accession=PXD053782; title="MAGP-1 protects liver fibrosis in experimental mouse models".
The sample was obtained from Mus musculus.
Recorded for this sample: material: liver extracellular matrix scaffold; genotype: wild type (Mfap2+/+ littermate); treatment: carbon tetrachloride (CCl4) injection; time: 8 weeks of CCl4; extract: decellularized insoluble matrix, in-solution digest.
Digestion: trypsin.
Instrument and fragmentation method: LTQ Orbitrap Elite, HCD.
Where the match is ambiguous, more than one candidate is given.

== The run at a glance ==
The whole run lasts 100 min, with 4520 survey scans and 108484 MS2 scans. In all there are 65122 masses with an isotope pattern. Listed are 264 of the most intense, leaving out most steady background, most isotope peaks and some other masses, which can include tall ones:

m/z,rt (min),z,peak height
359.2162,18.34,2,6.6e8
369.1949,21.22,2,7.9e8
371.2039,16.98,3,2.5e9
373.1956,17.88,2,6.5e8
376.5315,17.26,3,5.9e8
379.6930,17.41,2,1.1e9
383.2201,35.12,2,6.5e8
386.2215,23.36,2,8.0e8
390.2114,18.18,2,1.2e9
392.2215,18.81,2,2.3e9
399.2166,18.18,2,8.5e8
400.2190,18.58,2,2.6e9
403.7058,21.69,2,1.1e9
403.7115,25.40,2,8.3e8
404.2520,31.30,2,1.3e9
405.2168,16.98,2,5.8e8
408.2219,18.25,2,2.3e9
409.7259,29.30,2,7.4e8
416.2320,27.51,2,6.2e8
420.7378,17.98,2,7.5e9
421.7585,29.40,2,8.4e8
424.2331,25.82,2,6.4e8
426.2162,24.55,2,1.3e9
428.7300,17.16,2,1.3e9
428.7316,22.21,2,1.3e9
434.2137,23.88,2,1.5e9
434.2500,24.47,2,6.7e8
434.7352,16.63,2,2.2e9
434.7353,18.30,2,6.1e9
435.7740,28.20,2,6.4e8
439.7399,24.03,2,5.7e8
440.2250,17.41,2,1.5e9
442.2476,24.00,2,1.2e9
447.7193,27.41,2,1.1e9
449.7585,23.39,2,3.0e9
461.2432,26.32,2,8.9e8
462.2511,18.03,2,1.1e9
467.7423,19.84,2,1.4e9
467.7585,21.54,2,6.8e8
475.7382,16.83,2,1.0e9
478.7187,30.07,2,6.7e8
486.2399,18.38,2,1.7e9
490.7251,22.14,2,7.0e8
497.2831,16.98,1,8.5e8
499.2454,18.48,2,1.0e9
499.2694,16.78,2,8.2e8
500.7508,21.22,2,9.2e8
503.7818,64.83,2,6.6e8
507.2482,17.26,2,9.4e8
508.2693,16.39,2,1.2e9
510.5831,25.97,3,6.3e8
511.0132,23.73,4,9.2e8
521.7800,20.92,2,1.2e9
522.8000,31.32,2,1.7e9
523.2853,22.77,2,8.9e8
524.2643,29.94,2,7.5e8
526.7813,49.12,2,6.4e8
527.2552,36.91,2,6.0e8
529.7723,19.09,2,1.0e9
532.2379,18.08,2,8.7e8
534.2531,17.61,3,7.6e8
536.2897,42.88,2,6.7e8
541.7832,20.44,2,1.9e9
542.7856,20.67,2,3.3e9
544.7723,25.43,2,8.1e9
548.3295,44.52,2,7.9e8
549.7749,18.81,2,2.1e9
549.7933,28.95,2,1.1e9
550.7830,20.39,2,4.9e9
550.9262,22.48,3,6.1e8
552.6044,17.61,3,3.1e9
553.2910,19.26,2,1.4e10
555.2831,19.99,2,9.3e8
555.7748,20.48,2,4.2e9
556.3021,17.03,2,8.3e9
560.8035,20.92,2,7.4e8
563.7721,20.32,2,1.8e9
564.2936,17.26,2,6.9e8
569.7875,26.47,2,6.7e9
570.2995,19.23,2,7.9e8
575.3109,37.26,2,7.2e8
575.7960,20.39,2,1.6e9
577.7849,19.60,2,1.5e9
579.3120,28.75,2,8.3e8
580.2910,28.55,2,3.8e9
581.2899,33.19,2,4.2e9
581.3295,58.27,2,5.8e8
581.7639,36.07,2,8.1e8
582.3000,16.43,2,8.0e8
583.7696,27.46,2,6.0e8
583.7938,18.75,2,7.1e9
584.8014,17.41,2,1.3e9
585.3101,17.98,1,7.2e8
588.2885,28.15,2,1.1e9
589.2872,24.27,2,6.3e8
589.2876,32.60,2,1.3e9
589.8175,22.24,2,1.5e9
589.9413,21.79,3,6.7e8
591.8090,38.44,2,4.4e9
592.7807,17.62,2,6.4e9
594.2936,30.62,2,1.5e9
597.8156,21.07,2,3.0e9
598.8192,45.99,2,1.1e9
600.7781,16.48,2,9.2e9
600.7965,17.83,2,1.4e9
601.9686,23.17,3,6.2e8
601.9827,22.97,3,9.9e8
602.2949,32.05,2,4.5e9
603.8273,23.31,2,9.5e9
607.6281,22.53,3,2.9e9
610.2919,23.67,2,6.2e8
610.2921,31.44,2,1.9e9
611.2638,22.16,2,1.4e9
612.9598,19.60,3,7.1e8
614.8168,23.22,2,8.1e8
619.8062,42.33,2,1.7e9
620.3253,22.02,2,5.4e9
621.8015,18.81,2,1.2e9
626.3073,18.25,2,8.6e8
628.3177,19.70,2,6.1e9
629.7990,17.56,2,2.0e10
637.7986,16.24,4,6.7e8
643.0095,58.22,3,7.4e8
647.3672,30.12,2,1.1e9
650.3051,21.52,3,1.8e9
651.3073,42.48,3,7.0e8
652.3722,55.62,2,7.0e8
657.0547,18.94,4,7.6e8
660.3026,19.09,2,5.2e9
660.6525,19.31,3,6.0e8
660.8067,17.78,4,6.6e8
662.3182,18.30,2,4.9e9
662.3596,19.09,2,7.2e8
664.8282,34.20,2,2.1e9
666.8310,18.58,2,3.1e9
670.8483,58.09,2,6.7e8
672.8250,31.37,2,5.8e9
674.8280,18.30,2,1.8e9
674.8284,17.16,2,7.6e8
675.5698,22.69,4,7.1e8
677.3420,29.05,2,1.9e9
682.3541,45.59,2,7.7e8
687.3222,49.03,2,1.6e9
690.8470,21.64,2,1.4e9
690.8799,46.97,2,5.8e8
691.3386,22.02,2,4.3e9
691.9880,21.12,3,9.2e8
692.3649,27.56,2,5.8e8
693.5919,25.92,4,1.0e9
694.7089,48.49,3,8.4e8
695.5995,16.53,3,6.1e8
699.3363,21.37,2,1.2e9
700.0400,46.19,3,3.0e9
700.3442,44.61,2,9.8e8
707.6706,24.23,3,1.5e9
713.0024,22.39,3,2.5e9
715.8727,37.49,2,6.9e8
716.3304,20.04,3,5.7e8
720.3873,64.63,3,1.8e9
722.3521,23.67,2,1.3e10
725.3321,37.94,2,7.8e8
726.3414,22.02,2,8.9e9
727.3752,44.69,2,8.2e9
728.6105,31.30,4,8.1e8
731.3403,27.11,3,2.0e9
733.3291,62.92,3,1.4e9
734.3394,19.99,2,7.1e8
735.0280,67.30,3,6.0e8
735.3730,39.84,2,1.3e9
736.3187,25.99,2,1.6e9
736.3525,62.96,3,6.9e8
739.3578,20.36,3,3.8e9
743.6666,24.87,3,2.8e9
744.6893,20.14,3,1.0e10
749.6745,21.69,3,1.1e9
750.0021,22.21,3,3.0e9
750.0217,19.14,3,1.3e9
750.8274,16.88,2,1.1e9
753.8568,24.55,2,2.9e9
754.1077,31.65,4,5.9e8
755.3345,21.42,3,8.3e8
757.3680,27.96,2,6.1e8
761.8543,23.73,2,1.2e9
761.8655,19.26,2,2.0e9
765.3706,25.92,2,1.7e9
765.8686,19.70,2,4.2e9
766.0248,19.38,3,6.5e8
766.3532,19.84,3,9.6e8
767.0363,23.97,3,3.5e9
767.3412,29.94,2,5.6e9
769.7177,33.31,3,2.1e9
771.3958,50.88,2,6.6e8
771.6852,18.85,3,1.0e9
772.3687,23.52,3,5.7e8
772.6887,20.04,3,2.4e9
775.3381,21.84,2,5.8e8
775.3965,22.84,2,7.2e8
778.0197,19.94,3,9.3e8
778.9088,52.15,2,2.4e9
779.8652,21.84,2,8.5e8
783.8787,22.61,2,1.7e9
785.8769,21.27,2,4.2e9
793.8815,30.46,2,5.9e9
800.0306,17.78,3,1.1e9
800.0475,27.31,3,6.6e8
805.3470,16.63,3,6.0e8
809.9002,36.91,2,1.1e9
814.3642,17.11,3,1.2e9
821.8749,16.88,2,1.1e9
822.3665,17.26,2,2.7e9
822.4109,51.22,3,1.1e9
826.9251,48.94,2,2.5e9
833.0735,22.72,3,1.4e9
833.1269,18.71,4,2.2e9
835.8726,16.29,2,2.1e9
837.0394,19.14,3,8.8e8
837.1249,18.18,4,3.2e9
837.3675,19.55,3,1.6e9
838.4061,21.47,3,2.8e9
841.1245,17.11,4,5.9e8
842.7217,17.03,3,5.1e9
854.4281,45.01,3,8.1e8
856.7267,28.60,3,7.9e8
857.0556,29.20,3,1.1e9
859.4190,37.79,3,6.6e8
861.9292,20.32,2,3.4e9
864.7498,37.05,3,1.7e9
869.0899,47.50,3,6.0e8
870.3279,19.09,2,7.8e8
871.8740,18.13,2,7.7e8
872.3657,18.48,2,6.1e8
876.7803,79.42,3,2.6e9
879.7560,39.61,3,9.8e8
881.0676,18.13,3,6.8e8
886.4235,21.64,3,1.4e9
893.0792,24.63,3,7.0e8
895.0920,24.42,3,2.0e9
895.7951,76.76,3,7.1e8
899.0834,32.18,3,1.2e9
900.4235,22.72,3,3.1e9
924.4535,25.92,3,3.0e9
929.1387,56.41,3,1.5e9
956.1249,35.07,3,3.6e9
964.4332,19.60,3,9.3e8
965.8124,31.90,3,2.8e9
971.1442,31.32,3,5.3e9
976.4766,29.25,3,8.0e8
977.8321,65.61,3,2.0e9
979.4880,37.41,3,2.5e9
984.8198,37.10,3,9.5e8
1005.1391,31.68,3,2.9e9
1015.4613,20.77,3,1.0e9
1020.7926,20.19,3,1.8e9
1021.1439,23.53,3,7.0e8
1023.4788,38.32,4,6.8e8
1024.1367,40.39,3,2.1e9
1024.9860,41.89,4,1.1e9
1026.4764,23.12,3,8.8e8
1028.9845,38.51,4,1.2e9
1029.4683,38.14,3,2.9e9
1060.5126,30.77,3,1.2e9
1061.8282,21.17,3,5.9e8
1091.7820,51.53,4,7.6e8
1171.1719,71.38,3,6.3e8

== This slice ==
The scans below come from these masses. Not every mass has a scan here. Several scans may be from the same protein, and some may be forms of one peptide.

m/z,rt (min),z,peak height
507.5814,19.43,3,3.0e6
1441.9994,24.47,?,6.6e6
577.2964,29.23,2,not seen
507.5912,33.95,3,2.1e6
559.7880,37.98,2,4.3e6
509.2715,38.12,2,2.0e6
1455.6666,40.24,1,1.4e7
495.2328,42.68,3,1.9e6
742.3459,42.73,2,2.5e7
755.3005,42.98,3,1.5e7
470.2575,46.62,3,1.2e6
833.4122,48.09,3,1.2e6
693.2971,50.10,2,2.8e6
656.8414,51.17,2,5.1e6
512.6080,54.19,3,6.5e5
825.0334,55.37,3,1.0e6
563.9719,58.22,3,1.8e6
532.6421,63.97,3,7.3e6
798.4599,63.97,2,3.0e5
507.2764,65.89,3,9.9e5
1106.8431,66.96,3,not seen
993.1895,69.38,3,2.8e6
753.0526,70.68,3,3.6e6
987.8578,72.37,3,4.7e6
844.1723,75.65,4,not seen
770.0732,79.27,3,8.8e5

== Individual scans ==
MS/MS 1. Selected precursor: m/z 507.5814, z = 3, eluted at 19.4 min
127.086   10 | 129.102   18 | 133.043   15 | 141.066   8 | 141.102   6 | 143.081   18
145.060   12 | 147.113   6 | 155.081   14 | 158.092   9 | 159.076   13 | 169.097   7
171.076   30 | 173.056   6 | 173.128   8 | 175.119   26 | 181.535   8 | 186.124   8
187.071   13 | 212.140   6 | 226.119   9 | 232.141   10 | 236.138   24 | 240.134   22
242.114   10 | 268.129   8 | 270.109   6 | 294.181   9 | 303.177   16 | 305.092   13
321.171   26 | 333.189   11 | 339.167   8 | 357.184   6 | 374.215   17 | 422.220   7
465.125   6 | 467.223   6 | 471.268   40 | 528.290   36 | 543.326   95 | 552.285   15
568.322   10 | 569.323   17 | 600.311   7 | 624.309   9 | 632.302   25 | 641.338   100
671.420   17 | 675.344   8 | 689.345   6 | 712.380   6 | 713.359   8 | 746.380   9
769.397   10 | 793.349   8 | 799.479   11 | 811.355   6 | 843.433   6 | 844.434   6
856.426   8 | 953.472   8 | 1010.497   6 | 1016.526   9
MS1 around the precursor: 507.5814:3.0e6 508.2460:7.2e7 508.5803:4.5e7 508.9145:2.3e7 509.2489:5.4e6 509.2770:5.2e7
Top candidate: GSLC[+57.0215]SGC[+57.0215]QKPITGR (99%)
Source protein: Paxillin (Pxn, Q8VI36)
Assignments:
ion	m/z
Imm-C(cam)	133.04
b2	145.06
y1-17	158.09
y1	175.12
y2	232.14
b3-18	240.13
int(C[+57.0215]SG)	305.09
y3	333.19
int(C[+57.0215]SGC[+57.0215])	465.13
y5	543.33
y10(2+)	552.29
y11(2+)	632.30
y6	671.42
y7	799.48
y9	1016.53

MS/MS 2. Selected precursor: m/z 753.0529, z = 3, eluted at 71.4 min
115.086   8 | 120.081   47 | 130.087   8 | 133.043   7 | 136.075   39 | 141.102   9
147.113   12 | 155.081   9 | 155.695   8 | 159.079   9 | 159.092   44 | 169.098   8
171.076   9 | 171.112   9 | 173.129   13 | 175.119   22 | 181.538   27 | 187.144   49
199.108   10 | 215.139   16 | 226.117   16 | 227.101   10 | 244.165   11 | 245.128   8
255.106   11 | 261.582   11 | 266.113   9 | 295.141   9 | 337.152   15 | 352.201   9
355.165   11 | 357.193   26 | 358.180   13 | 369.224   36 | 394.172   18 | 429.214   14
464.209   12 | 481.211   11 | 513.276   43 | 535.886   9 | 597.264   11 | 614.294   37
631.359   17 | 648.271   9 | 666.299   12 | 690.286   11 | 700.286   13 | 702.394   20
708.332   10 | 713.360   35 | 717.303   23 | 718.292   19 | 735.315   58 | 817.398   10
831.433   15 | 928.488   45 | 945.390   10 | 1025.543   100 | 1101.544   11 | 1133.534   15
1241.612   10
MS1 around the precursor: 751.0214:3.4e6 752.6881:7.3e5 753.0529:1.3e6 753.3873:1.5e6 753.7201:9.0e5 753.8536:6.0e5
Top candidate: LGWYPPYAANVPPEAYVPPR (99%)
Source protein: Lysyl oxidase homolog 1 (Loxl1, P97873)
Assignments:
ion	m/z
Imm-Y	136.08
Imm-W	159.09
b2	171.11
y1	175.12
y3-17	352.20
b3	357.19
y3	369.22
int(PPYA)	429.21
y9(2+)	513.28
int(PPYAAN)	614.29
y5	631.36
y6	702.39
y7	831.43
y8	928.49
y9	1025.54
b10	1133.53

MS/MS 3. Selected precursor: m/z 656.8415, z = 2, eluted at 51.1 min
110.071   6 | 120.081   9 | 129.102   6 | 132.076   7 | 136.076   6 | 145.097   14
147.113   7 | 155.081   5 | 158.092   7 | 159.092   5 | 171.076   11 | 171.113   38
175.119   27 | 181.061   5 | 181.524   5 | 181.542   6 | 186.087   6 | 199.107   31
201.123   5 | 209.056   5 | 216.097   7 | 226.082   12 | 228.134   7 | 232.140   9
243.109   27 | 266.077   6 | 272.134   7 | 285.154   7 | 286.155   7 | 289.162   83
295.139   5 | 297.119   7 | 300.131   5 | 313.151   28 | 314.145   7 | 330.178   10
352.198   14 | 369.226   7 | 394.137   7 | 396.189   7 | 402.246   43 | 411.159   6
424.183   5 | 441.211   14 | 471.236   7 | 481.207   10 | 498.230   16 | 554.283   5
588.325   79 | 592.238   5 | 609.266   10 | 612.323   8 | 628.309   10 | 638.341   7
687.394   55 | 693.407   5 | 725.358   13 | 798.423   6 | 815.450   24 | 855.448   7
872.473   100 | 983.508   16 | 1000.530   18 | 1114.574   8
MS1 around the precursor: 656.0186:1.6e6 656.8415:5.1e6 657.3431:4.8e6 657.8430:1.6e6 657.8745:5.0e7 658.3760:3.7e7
Top candidate: [+27.9949]-GINQGQVWIGGR (80%)
Source protein: Bone marrow proteoglycan (Prg2, Q61878), if the peptide is right
Assignments:
ion	m/z
y1-17	158.09
Imm-W	159.09
a2	171.11
y1	175.12
int(QG)	186.09
b2	199.11
int(IN)	228.13
y2	232.14
int(NQ)	243.11
y3-17	272.13
a3	285.15
int(VW)	286.16
y3	289.16
b3-18	295.14
int(NQG)	300.13
b3	313.15
int(QGQ)	314.15
y4	402.25
b4-17	424.18
b4	441.21
int(GQVW)	471.24
b5-17	481.21
b5	498.23
y5	588.33
b6-17	609.27
y6	687.39
b7	725.36
y7-17	798.42
y7	815.45
y8-17	855.45
y8	872.47
y9-17	983.51
y9	1000.53
y10	1114.57

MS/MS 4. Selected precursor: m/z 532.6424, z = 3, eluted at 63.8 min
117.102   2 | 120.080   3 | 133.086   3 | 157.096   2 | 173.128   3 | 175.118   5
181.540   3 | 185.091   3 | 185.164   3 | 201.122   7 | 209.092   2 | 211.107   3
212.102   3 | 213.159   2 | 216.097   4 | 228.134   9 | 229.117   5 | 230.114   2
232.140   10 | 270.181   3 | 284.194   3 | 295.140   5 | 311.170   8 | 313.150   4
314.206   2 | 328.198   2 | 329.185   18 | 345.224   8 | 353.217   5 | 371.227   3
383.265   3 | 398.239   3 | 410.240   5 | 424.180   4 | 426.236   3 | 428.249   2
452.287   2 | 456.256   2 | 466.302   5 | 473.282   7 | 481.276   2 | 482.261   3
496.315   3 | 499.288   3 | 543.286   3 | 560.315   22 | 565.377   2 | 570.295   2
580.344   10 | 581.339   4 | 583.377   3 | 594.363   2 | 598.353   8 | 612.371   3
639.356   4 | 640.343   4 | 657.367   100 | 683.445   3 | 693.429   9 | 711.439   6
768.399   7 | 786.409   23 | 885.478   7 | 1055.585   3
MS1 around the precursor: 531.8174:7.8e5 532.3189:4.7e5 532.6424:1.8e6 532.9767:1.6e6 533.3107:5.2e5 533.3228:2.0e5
Top candidate: VQTVLGLVEPSQLGR (99%)
Source protein: N-acetyltaurine hydrolase (Pter, Q60866)
Assignments:
ion	m/z
int(PS-28)	157.10
int(TV-28)	173.13
y1	175.12
int(PS)	185.09
int(VL-28)	185.16
int(TV)	201.12
b2-17	211.11
int(QT-18)	212.10
int(VL)	213.16
int(SQ)	216.10
b2	228.13
int(VE)	229.12
int(QT)	230.11
y2	232.14
int(VLG)	270.18
int(LGL)	284.19
int(PSQ-18)	295.14
b3-18	311.17
int(PSQ)	313.15
int(TVL)	314.21
y3-17	328.20
b3	329.19
y3	345.22
int(TVLG)	371.23
int(VLGL)	383.27
b4-18	410.24
int(PSQL)	426.24
b4	428.25
y4-17	456.26
y4	473.28
y5-17	543.29
y5	560.32
b6-18	580.34
b6	598.35
y6-18	639.36
y6-17	640.34
y6	657.37
a7	683.45
b7-18	693.43
b7	711.44
y7-18	768.40
y7	786.41
y8	885.48
y10	1055.59

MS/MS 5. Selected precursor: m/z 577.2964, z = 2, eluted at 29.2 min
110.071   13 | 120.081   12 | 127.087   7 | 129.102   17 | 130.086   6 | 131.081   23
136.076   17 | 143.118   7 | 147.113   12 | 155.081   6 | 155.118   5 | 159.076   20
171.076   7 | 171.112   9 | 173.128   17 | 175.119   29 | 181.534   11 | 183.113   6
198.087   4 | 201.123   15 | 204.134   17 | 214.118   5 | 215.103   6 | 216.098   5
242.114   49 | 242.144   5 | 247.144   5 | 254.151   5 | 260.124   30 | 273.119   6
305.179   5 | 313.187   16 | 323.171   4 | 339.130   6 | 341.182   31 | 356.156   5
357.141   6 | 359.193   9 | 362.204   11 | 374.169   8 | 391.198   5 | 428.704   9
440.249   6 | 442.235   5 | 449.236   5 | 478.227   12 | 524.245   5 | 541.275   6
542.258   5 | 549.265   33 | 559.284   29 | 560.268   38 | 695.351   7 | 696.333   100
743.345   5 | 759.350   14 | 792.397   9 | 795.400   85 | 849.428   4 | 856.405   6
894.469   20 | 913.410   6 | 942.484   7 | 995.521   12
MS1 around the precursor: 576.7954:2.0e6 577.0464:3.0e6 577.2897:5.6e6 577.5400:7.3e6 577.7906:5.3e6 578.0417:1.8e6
Top candidate: SATVVFASTDR (99%)
Source protein: Short-chain specific acyl-CoA dehydrogenase, mitochondrial (Acads, Q07417)
Assignments:
ion	m/z
Imm-F	120.08
a2	131.08
b2	159.08
int(TV-28)	173.13
y1	175.12
int(TV-18)	183.11
int(TV)	201.12
b3-18	242.11
int(VF)	247.14
b3	260.12
y2-17	273.12
b4-18	341.18
b4	359.19
y3-17	374.17
y3	391.20
b5-18	440.25
y4	478.23
y5	549.27
y6	696.33
y7	795.40
y8	894.47
y9	995.52

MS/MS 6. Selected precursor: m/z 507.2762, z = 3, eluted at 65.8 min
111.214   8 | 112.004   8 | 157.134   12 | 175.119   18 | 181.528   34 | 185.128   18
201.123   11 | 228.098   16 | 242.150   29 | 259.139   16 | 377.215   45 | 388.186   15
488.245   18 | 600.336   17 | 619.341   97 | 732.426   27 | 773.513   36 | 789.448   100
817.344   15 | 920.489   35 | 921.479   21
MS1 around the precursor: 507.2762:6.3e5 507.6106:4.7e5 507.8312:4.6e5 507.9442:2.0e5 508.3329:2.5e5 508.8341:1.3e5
Top candidate: IAASSAVMGLIETTR (99%)
Source protein: Enoyl-CoA hydratase domain-containing protein 2, mitochondrial (Echdc2, Q3TLP5)
Assignments:
ion	m/z
a2	157.13
y1	175.12
b2	185.13
y2-17	259.14
y3	377.22
y4-18	488.25
b7	600.34
y5	619.34
y6	732.43
y7	789.45
y8	920.49

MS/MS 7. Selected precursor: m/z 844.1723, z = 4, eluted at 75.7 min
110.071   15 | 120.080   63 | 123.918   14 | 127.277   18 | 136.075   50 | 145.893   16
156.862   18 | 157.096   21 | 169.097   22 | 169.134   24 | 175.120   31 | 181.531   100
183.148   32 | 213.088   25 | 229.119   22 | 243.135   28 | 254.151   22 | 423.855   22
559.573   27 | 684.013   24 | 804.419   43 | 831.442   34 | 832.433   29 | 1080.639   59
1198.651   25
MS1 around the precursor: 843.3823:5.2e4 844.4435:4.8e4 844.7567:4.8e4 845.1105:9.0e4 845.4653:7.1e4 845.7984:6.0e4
Top candidate: no peptide assigned

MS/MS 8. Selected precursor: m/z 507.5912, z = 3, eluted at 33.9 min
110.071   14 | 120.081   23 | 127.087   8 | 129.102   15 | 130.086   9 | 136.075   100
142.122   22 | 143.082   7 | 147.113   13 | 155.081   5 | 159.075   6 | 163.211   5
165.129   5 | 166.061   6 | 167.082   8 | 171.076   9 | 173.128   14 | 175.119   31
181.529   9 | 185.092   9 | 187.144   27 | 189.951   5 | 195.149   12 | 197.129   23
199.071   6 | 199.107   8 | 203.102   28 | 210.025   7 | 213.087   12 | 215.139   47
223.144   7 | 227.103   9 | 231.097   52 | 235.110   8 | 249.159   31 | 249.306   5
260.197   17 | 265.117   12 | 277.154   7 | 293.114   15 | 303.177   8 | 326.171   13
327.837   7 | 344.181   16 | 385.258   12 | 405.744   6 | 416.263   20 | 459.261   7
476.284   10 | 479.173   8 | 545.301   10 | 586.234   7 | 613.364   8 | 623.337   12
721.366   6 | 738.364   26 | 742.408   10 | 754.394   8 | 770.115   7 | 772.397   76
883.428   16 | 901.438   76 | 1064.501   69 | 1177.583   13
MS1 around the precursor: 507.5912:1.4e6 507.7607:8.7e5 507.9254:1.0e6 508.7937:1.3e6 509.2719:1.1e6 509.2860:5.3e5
Top candidate: ITEIYEGT[-18.0106]SEIQR (55%) or ITEIYEGTS[-18.0106]EIQR (30%)
Source protein: Short-chain specific acyl-CoA dehydrogenase, mitochondrial (Acads, Q07417)
Assignments (best match):
ion	m/z
Imm-Y	136.08
int(T[-18.0106]S-28)	143.08
int(T[-18.0106]S)	171.08
y1	175.12
a2	187.14
b2-18	197.13
int(TE-28)	203.10
int(TE-18)	213.09
b2	215.14
int(TE)	231.10
int(IY-28)	249.16
int(YE-28)	265.12
int(IY)	277.15
int(YE)	293.11
y2	303.18
b3-18	326.17
b3	344.18
y3	416.26
y4	545.30
y7	772.40
y8-18	883.43
y8	901.44
y9	1064.50
y10	1177.58

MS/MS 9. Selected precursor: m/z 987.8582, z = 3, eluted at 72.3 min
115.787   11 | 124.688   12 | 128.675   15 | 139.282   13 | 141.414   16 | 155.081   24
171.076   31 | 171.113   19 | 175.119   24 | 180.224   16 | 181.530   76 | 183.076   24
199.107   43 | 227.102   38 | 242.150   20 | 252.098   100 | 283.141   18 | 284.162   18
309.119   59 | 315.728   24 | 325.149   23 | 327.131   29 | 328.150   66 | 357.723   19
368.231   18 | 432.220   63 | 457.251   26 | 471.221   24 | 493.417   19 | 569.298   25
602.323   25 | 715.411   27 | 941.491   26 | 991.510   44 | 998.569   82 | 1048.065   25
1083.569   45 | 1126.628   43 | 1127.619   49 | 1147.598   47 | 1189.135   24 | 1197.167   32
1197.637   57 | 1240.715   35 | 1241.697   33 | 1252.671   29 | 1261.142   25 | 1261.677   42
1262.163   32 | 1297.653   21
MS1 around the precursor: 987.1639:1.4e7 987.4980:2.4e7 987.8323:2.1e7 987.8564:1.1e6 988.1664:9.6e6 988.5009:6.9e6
Top candidate: TPEIQVQALTGPNQGITEILMNRPNAR (90%)
Source protein: Enoyl-CoA hydratase domain-containing protein 2, mitochondrial (Echdc2, Q3TLP5)
Assignments:
ion	m/z
a2	171.11
y1	175.12
b2	199.11
int(PNA)	283.14
b3	328.15
y4	457.25
b5	569.30
y18(2+)	991.51
y19(2+)	1048.07
y20(2+)	1083.57
y21(2+)	1147.60
y23-17(2+)	1252.67
y11-17	1297.65

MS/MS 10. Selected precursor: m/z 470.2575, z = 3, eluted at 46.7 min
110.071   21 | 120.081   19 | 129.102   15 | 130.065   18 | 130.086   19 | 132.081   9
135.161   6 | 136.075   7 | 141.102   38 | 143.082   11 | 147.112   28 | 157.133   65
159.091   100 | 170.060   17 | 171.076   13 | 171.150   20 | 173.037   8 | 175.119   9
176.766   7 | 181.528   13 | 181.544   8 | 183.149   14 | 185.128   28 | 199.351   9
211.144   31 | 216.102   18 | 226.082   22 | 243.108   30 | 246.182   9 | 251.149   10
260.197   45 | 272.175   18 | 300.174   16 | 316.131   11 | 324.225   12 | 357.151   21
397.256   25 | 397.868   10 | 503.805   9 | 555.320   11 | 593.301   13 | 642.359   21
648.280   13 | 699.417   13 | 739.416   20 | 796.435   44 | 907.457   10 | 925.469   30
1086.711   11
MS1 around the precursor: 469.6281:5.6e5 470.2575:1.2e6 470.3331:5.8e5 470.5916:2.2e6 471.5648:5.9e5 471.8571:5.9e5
Top candidate: LALWEGPSSAHLK (99%)
Source protein: FERM, ARHGEF and pleckstrin domain-containing protein 2 (Farp2, Q91VS8)
Assignments:
ion	m/z
Imm-H	110.07
y1-18	129.10
y1-17	130.09
y1	147.11
a2	157.13
Imm-W	159.09
b2	185.13
int(HL)	251.15
y2	260.20
int(WE)	316.13
y3	397.26
y5	555.32
int(PSSAHL)	593.30
y6	642.36
y7	739.42
y8	796.44
y9-18	907.46
y9	925.47

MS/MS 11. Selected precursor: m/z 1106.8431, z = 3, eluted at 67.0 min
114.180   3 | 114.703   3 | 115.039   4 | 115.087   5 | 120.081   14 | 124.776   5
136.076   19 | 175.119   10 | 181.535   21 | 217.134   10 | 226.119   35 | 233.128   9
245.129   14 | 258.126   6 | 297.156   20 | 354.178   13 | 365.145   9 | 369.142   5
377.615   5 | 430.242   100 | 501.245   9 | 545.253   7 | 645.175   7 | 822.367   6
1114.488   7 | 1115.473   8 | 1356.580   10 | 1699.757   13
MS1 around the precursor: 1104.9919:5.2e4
Top candidate: QPSSYPQQFPYPQAPFVNQYENYDPASR (90%)
Source protein: a variant or close relative of Lysyl oxidase homolog 1 (Loxl1, P97873)
Assignments:
ion	m/z
Imm-F	120.08
Imm-Y	136.08
y1	175.12
b2	226.12
y2-17	245.13
int(PQA)	297.16
int(PQQ)	354.18
y4	430.24
int(PQQF)	501.25
y7	822.37
y9	1114.49
y11	1356.58
y14	1699.76

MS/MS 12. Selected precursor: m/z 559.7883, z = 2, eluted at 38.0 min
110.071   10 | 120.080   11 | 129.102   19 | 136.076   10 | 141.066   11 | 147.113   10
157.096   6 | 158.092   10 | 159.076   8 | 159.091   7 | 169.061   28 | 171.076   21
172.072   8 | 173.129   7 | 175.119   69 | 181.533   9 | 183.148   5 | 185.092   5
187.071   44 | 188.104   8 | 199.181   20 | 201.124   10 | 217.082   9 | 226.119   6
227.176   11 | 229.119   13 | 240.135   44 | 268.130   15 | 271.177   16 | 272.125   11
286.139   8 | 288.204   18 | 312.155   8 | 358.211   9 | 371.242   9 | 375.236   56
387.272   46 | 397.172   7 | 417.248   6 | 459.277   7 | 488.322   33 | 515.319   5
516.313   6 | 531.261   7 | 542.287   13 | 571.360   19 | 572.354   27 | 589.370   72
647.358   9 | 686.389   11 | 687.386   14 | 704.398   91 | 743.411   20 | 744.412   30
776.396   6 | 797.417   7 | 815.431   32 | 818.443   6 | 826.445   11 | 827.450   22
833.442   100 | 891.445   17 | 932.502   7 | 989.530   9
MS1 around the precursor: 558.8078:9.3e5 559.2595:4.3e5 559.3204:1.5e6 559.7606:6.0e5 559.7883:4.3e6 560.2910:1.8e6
Top candidate: EGVEDTLSLR (99%)
Source protein: Leucine-rich repeat flightless-interacting protein 2 (Lrrfip2, Q91WK0)
Assignments:
ion	m/z
int(GV-28)	129.10
int(GV)	157.10
y1-17	158.09
a2	159.08
b2-18	169.06
int(LS-28)	173.13
y1	175.12
b2	187.07
int(LS)	201.12
int(DT)	217.08
int(VE)	229.12
b3-18	268.13
y2-17	271.18
b3	286.14
y2	288.20
y3-17	358.21
y3	375.24
b4-18	397.17
y4	488.32
y5-18	571.36
y5	589.37
y6-18	686.39
y6	704.40
y7-18	815.43
y7	833.44
y8	932.50
y9	989.53

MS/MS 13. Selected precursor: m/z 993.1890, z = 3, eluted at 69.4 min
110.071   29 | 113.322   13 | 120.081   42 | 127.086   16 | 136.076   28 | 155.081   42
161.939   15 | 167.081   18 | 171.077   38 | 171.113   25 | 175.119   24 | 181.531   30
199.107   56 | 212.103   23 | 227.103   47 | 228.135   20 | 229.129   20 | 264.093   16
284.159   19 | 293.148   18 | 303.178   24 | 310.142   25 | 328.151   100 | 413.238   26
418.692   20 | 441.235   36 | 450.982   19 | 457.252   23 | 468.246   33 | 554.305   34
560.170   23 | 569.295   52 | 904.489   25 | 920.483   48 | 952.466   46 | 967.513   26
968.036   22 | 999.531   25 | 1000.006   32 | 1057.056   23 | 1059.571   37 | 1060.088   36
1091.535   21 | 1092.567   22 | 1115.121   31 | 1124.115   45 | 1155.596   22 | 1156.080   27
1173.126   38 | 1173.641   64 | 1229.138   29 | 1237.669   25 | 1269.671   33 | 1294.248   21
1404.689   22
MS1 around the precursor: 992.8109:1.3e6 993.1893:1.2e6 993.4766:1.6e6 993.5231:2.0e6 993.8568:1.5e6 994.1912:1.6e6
Against scan 9, the neutral mass is about 15.99 Da heavier. The peaks in common include that scan's b2, b3, b5, y1 and y4. Shifted by that mass, divided by the ion's charge: that scan's y21(2+) to 1155.60.
Top candidate: TPEIQVQALTGPNQGITEILM[+15.9949]NRPNAR (90%)
Source protein: Enoyl-CoA hydratase domain-containing protein 2, mitochondrial (Echdc2, Q3TLP5)
Assignments:
ion	m/z
a2	171.11
y1	175.12
b2	199.11
y4(2+)	229.13
b3-18	310.14
b3	328.15
a4	413.24
b4	441.24
y4	457.25
int(PEIQ)	468.25
b5	569.30
y16(2+)	920.48
y18-64(2+)	967.51
y18(2+)	999.53
y21(2+)	1155.60

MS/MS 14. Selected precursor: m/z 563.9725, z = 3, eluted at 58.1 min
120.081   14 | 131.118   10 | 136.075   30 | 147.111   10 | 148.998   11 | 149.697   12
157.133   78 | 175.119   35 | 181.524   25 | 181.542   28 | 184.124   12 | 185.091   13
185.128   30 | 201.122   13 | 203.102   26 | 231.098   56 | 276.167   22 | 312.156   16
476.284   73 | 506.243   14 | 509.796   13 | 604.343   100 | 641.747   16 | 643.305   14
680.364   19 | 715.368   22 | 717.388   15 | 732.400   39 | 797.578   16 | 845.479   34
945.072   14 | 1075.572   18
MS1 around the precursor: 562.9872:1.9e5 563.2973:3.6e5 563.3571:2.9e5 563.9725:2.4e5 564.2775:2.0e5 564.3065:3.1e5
Top candidate: AITEVTTELQQSLTR (99%)
Source protein: FERM, ARHGEF and pleckstrin domain-containing protein 2 (Farp2, Q91VS8)
Assignments:
ion	m/z
a2	157.13
y1	175.12
int(TT-18)	185.09
b2	185.13
int(VT)	201.12
int(TT)	203.10
int(TE)	231.10
y2	276.17
y4	476.28
y5	604.34
y6-17	715.37
y6	732.40
y7	845.48
y9	1075.57

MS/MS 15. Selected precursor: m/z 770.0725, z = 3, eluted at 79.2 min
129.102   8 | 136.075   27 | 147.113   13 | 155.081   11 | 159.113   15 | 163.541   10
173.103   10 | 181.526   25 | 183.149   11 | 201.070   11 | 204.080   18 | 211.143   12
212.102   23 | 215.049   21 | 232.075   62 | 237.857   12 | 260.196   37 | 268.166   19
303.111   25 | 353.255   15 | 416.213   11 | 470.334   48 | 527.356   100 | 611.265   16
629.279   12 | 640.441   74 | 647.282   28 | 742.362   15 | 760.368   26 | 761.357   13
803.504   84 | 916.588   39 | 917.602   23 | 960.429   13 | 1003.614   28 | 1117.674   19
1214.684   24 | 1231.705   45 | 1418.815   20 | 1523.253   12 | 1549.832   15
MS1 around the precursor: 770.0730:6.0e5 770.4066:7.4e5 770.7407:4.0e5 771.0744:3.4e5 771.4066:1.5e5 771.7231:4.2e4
Top candidate: AC[+57.0215]ASTGVIMSVNNSLYLGPILK (99%)
Source protein: Short-chain specific acyl-CoA dehydrogenase, mitochondrial (Acads, Q07417)
Assignments:
ion	m/z
y1-18	129.10
Imm-Y	136.08
y1	147.11
int(GP)	155.08
int(PI-28)	183.15
a2	204.08
int(PI)	211.14
b2	232.08
y2	260.20
int(LGP)	268.17
b3	303.11
y4	470.33
y5	527.36
y6	640.44
b7	647.28
b8-18	742.36
b8	760.37
y7	803.50
y8	916.59
b10-18	960.43
y9	1003.61
y11-17	1214.68
y11	1231.71

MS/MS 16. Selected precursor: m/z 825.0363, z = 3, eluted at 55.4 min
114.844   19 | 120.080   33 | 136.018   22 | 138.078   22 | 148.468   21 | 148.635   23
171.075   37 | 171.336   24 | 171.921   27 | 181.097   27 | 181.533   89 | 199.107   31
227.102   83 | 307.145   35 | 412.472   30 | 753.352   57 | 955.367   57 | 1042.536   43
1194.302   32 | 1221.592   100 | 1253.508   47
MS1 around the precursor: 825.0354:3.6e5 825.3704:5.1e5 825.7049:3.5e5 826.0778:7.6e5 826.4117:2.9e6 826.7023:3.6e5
Top candidate: WHESPC[+57.0215]GTPEAPGNSIEGFLC[+57.0215]K (60%)
Source protein: Complement component C1q receptor (Cd93, O89103), if the peptide is right
Assignments:
ion	m/z
Imm-F	120.08
int(TP-18)	181.10
int(TP)	199.11
b3(2+)	227.10
y2	307.15
y6	753.35
b8	955.37
y11	1221.59

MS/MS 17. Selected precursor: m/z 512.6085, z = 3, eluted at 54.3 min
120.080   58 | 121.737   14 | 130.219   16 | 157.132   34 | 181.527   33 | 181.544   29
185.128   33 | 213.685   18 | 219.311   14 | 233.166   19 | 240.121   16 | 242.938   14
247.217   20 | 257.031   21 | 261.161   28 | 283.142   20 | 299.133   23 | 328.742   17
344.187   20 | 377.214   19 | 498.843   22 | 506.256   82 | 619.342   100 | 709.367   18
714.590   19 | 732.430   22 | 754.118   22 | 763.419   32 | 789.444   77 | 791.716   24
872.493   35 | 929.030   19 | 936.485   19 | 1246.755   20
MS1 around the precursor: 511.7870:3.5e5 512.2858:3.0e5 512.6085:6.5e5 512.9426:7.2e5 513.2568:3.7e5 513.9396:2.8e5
Compared with scan 6, the neutral mass is about 16.00 Da heavier. Shared peaks include scan 6's b2, y3, y5, y6 and y7. Shifted by that mass: scan 6's y8 to 936.49.
Top candidate: IAASSAVM[+15.9949]GLIETTR (99%)
Source protein: Enoyl-CoA hydratase domain-containing protein 2, mitochondrial (Echdc2, Q3TLP5)
Assignments:
ion	m/z
a2	157.13
b2	185.13
y3	377.21
y4	506.26
y5	619.34
y6	732.43
y7	789.44
y8	936.49

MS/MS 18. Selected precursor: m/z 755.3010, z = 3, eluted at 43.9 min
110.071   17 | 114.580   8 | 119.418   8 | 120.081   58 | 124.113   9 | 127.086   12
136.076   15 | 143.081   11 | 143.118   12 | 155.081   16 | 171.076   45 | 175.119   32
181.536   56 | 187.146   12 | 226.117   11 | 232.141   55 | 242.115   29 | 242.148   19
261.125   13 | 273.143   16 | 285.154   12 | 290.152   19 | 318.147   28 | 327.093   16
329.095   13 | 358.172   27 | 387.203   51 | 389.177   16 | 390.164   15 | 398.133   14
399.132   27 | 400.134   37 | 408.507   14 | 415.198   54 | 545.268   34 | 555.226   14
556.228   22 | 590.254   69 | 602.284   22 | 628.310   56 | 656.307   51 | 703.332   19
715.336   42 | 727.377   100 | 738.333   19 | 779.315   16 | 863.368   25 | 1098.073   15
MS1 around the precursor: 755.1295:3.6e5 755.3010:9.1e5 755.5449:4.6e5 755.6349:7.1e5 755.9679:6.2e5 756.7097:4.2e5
Top candidate: unassigned

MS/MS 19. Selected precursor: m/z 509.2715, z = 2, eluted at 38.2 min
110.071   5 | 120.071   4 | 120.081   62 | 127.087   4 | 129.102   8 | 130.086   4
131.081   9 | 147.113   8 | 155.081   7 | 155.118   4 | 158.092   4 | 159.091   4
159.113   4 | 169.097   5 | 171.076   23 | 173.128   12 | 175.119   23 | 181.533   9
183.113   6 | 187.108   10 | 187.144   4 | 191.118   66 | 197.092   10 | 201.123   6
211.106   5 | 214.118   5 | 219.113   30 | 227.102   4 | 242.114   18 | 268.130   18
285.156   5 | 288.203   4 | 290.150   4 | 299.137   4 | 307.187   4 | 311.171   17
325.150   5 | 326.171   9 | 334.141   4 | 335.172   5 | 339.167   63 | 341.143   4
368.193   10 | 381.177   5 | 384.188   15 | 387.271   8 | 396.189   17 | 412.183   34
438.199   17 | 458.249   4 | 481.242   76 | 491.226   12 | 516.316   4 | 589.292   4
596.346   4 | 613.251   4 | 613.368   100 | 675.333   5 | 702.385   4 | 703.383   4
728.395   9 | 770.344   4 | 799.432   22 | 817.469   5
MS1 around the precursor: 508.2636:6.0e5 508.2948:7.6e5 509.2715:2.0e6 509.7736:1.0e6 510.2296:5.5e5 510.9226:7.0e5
Top candidate: AFADPEVLR (99%)
Source protein: Ankyrin repeat domain-containing protein 17 (Ankrd17, Q99NH0)
Assignments:
ion	m/z
Imm-F	120.08
y1-17	158.09
y1	175.12
a2	191.12
b2	219.11
y2	288.20
b3	290.15
y5(2+)	307.19
int(PEV)	326.17
int(FAD)	334.14
y3	387.27
y4	516.32
y5-17	596.35
y5	613.37
y6	728.40
y7	799.43

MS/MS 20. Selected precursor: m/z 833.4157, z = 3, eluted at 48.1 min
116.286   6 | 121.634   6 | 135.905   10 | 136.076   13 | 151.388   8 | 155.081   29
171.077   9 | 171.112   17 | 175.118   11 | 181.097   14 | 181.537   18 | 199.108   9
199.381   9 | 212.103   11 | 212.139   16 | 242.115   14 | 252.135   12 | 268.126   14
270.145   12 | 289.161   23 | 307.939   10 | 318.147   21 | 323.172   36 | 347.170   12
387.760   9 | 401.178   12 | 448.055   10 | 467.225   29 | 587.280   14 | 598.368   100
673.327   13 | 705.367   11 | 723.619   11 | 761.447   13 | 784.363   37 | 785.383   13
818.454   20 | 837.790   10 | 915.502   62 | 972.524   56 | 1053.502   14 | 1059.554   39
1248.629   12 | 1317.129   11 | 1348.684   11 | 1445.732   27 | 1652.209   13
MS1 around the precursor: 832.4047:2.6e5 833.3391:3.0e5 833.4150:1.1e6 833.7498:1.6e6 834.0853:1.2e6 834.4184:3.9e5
Top candidate: SGPPQPGYPTAPTSTSGPGYPLVGGR (90%)
Source protein: Vacuolar protein sorting-associated protein 37C (Vps37c, Q8R105)
Assignments:
ion	m/z
Imm-Y	136.08
int(GP)	155.08
int(PT-28)	171.11
y1	175.12
int(PT-18)	181.10
int(PT)	199.11
int(GPG)	212.10
b3	242.12
int(GPP)	252.14
int(PTA)	270.15
y3	289.16
int(PGY)	318.15
int(PPQ)	323.17
b5	467.23
int(PGYPTA)	587.28
y6	598.37
b8	784.36
y8	818.45
y9	915.50
y10	972.52
b11	1053.50
y11	1059.55
y14	1348.68
y15	1445.73

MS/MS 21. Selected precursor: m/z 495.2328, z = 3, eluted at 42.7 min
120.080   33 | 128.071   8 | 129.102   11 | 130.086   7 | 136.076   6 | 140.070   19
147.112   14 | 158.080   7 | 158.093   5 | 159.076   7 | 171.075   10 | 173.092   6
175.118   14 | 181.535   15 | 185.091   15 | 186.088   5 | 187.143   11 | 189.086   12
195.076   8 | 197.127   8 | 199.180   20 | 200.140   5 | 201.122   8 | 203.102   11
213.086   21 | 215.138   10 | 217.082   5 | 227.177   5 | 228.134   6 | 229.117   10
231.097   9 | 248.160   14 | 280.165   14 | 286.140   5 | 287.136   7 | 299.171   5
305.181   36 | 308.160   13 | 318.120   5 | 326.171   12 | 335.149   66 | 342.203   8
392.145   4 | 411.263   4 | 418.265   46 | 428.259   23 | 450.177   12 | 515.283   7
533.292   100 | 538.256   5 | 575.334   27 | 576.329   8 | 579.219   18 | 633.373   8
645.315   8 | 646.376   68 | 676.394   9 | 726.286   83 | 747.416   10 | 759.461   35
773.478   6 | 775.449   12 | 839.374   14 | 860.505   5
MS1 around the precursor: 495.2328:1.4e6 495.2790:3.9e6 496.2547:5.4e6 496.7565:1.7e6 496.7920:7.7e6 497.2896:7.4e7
Top candidate: ASSTANLIFEDC[+57.0215]R (99%)
Source protein: Short-chain specific acyl-CoA dehydrogenase, mitochondrial (Acads, Q07417)
Assignments:
ion	m/z
Imm-F	120.08
y1-17	158.09
b2	159.08
y1	175.12
y3-17(2+)	217.08
int(TAN)	287.14
int(ANL)	299.17
y2-17	318.12
y2	335.15
int(FED)	392.15
y3	450.18
y4	579.22
b7	645.32
y5	726.29
y6	839.37
Probable second peptide in the scan: ETLIDLGTK, charge 2, m/z 495.28; its peaks: y1 147.11, b2 231.10, y2 248.16, y3 305.18, y4 418.27, y5 533.29, y6 646.38, y7 759.46, y8 860.51

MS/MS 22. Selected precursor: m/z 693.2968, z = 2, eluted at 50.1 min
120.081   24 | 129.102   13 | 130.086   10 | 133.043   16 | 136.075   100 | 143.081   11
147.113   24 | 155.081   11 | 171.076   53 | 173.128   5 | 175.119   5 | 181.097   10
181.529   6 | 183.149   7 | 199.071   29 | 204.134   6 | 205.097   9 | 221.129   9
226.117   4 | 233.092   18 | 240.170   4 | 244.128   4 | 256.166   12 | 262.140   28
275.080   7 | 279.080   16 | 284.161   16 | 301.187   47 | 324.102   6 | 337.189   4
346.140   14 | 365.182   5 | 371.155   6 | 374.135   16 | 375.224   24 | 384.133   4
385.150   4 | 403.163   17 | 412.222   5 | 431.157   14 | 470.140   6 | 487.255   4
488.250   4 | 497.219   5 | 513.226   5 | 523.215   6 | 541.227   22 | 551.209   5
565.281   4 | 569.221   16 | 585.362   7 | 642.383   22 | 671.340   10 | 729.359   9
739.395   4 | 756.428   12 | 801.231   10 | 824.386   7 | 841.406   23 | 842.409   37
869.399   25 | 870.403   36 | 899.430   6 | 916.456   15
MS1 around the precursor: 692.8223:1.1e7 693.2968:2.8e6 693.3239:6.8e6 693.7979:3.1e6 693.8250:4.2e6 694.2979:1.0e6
Top candidate: C[+39.9949]YYC[+57.0215]NGPILDK (70%)
Source protein: Paxillin (Pxn, Q8VI36), if the peptide is right
Assignments:
ion	m/z
y1-18	129.10
y1-17	130.09
Imm-C(cam)	133.04
Imm-Y	136.08
y1	147.11
y2-18	244.13
y2	262.14
a2	279.08
y3	375.22
b3	470.14
y5	585.36
y6	642.38
y7-17	739.40
y7	756.43
b6	801.23
y8-17	899.43
y8	916.46

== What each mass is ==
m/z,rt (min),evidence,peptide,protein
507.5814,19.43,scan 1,GSLC[+57.0215]SGC[+57.0215]QKPITGR,Pxn
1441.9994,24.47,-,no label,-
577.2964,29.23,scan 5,SATVVFASTDR,Acads
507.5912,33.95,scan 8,ITEIYEGT[-18.0106]SEIQR (site uncertain),Acads
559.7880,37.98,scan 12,EGVEDTLSLR,Lrrfip2
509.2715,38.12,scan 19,AFADPEVLR,Ankrd17
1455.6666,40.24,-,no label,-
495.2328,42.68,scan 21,ASSTANLIFEDC[+57.0215]R,Acads
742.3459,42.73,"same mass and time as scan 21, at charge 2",ASSTANLIFEDC[+57.0215]R,Acads
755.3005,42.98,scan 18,no label,-
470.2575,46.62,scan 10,LALWEGPSSAHLK,Farp2
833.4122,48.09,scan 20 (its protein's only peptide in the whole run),SGPPQPGYPTAPTSTSGPGYPLVGGR,Vps37c (rests on one peptide)
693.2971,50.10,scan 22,C[+39.9949]YYC[+57.0215]NGPILDK (uncertain),"Pxn, if the peptide is right"
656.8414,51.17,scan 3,[+27.9949]-GINQGQVWIGGR (uncertain),"Prg2, if the peptide is right"
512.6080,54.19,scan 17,IAASSAVM[+15.9949]GLIETTR,Echdc2
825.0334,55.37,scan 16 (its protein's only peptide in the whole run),WHESPC[+57.0215]GTPEAPGNSIEGFLC[+57.0215]K (uncertain),"Cd93, if the peptide is right (rests on one peptide)"
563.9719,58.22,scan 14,AITEVTTELQQSLTR,Farp2
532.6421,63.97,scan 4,VQTVLGLVEPSQLGR,Pter
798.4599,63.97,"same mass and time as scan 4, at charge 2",VQTVLGLVEPSQLGR,Pter
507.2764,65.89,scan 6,IAASSAVMGLIETTR,Echdc2
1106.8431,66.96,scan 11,QPSSYPQQFPYPQAPFVNQYENYDPASR,a variant or close relative of Loxl1
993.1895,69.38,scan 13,TPEIQVQALTGPNQGITEILM[+15.9949]NRPNAR,Echdc2
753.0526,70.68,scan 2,LGWYPPYAANVPPEAYVPPR,Loxl1
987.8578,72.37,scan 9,TPEIQVQALTGPNQGITEILMNRPNAR,Echdc2
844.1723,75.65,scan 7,no label,-
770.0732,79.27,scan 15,AC[+57.0215]ASTGVIMSVNNSLYLGPILK,Acads

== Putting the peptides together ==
- Scans 2 and 11: 2 peptides of Lysyl oxidase homolog 1 (Loxl1, P97873) or of its close relatives.
- Scans 5, 8, 15 and 21: 4 peptides of Short-chain specific acyl-CoA dehydrogenase, mitochondrial (Acads, Q07417). These scans cover residues 108-129, 193-203, 235-247 and 387-399 of its 412 residues.
- Scans 6, 9, 13 and 17: 2 peptides of Enoyl-CoA hydratase domain-containing protein 2, mitochondrial (Echdc2, Q3TLP5). These scans cover residues 31-57 and 155-169 of its 296 residues.
- Scans 10 and 14: 2 peptides of FERM, ARHGEF and pleckstrin domain-containing protein 2 (Farp2, Q91VS8). These scans cover residues 604-616 and 718-732 of its 1065 residues.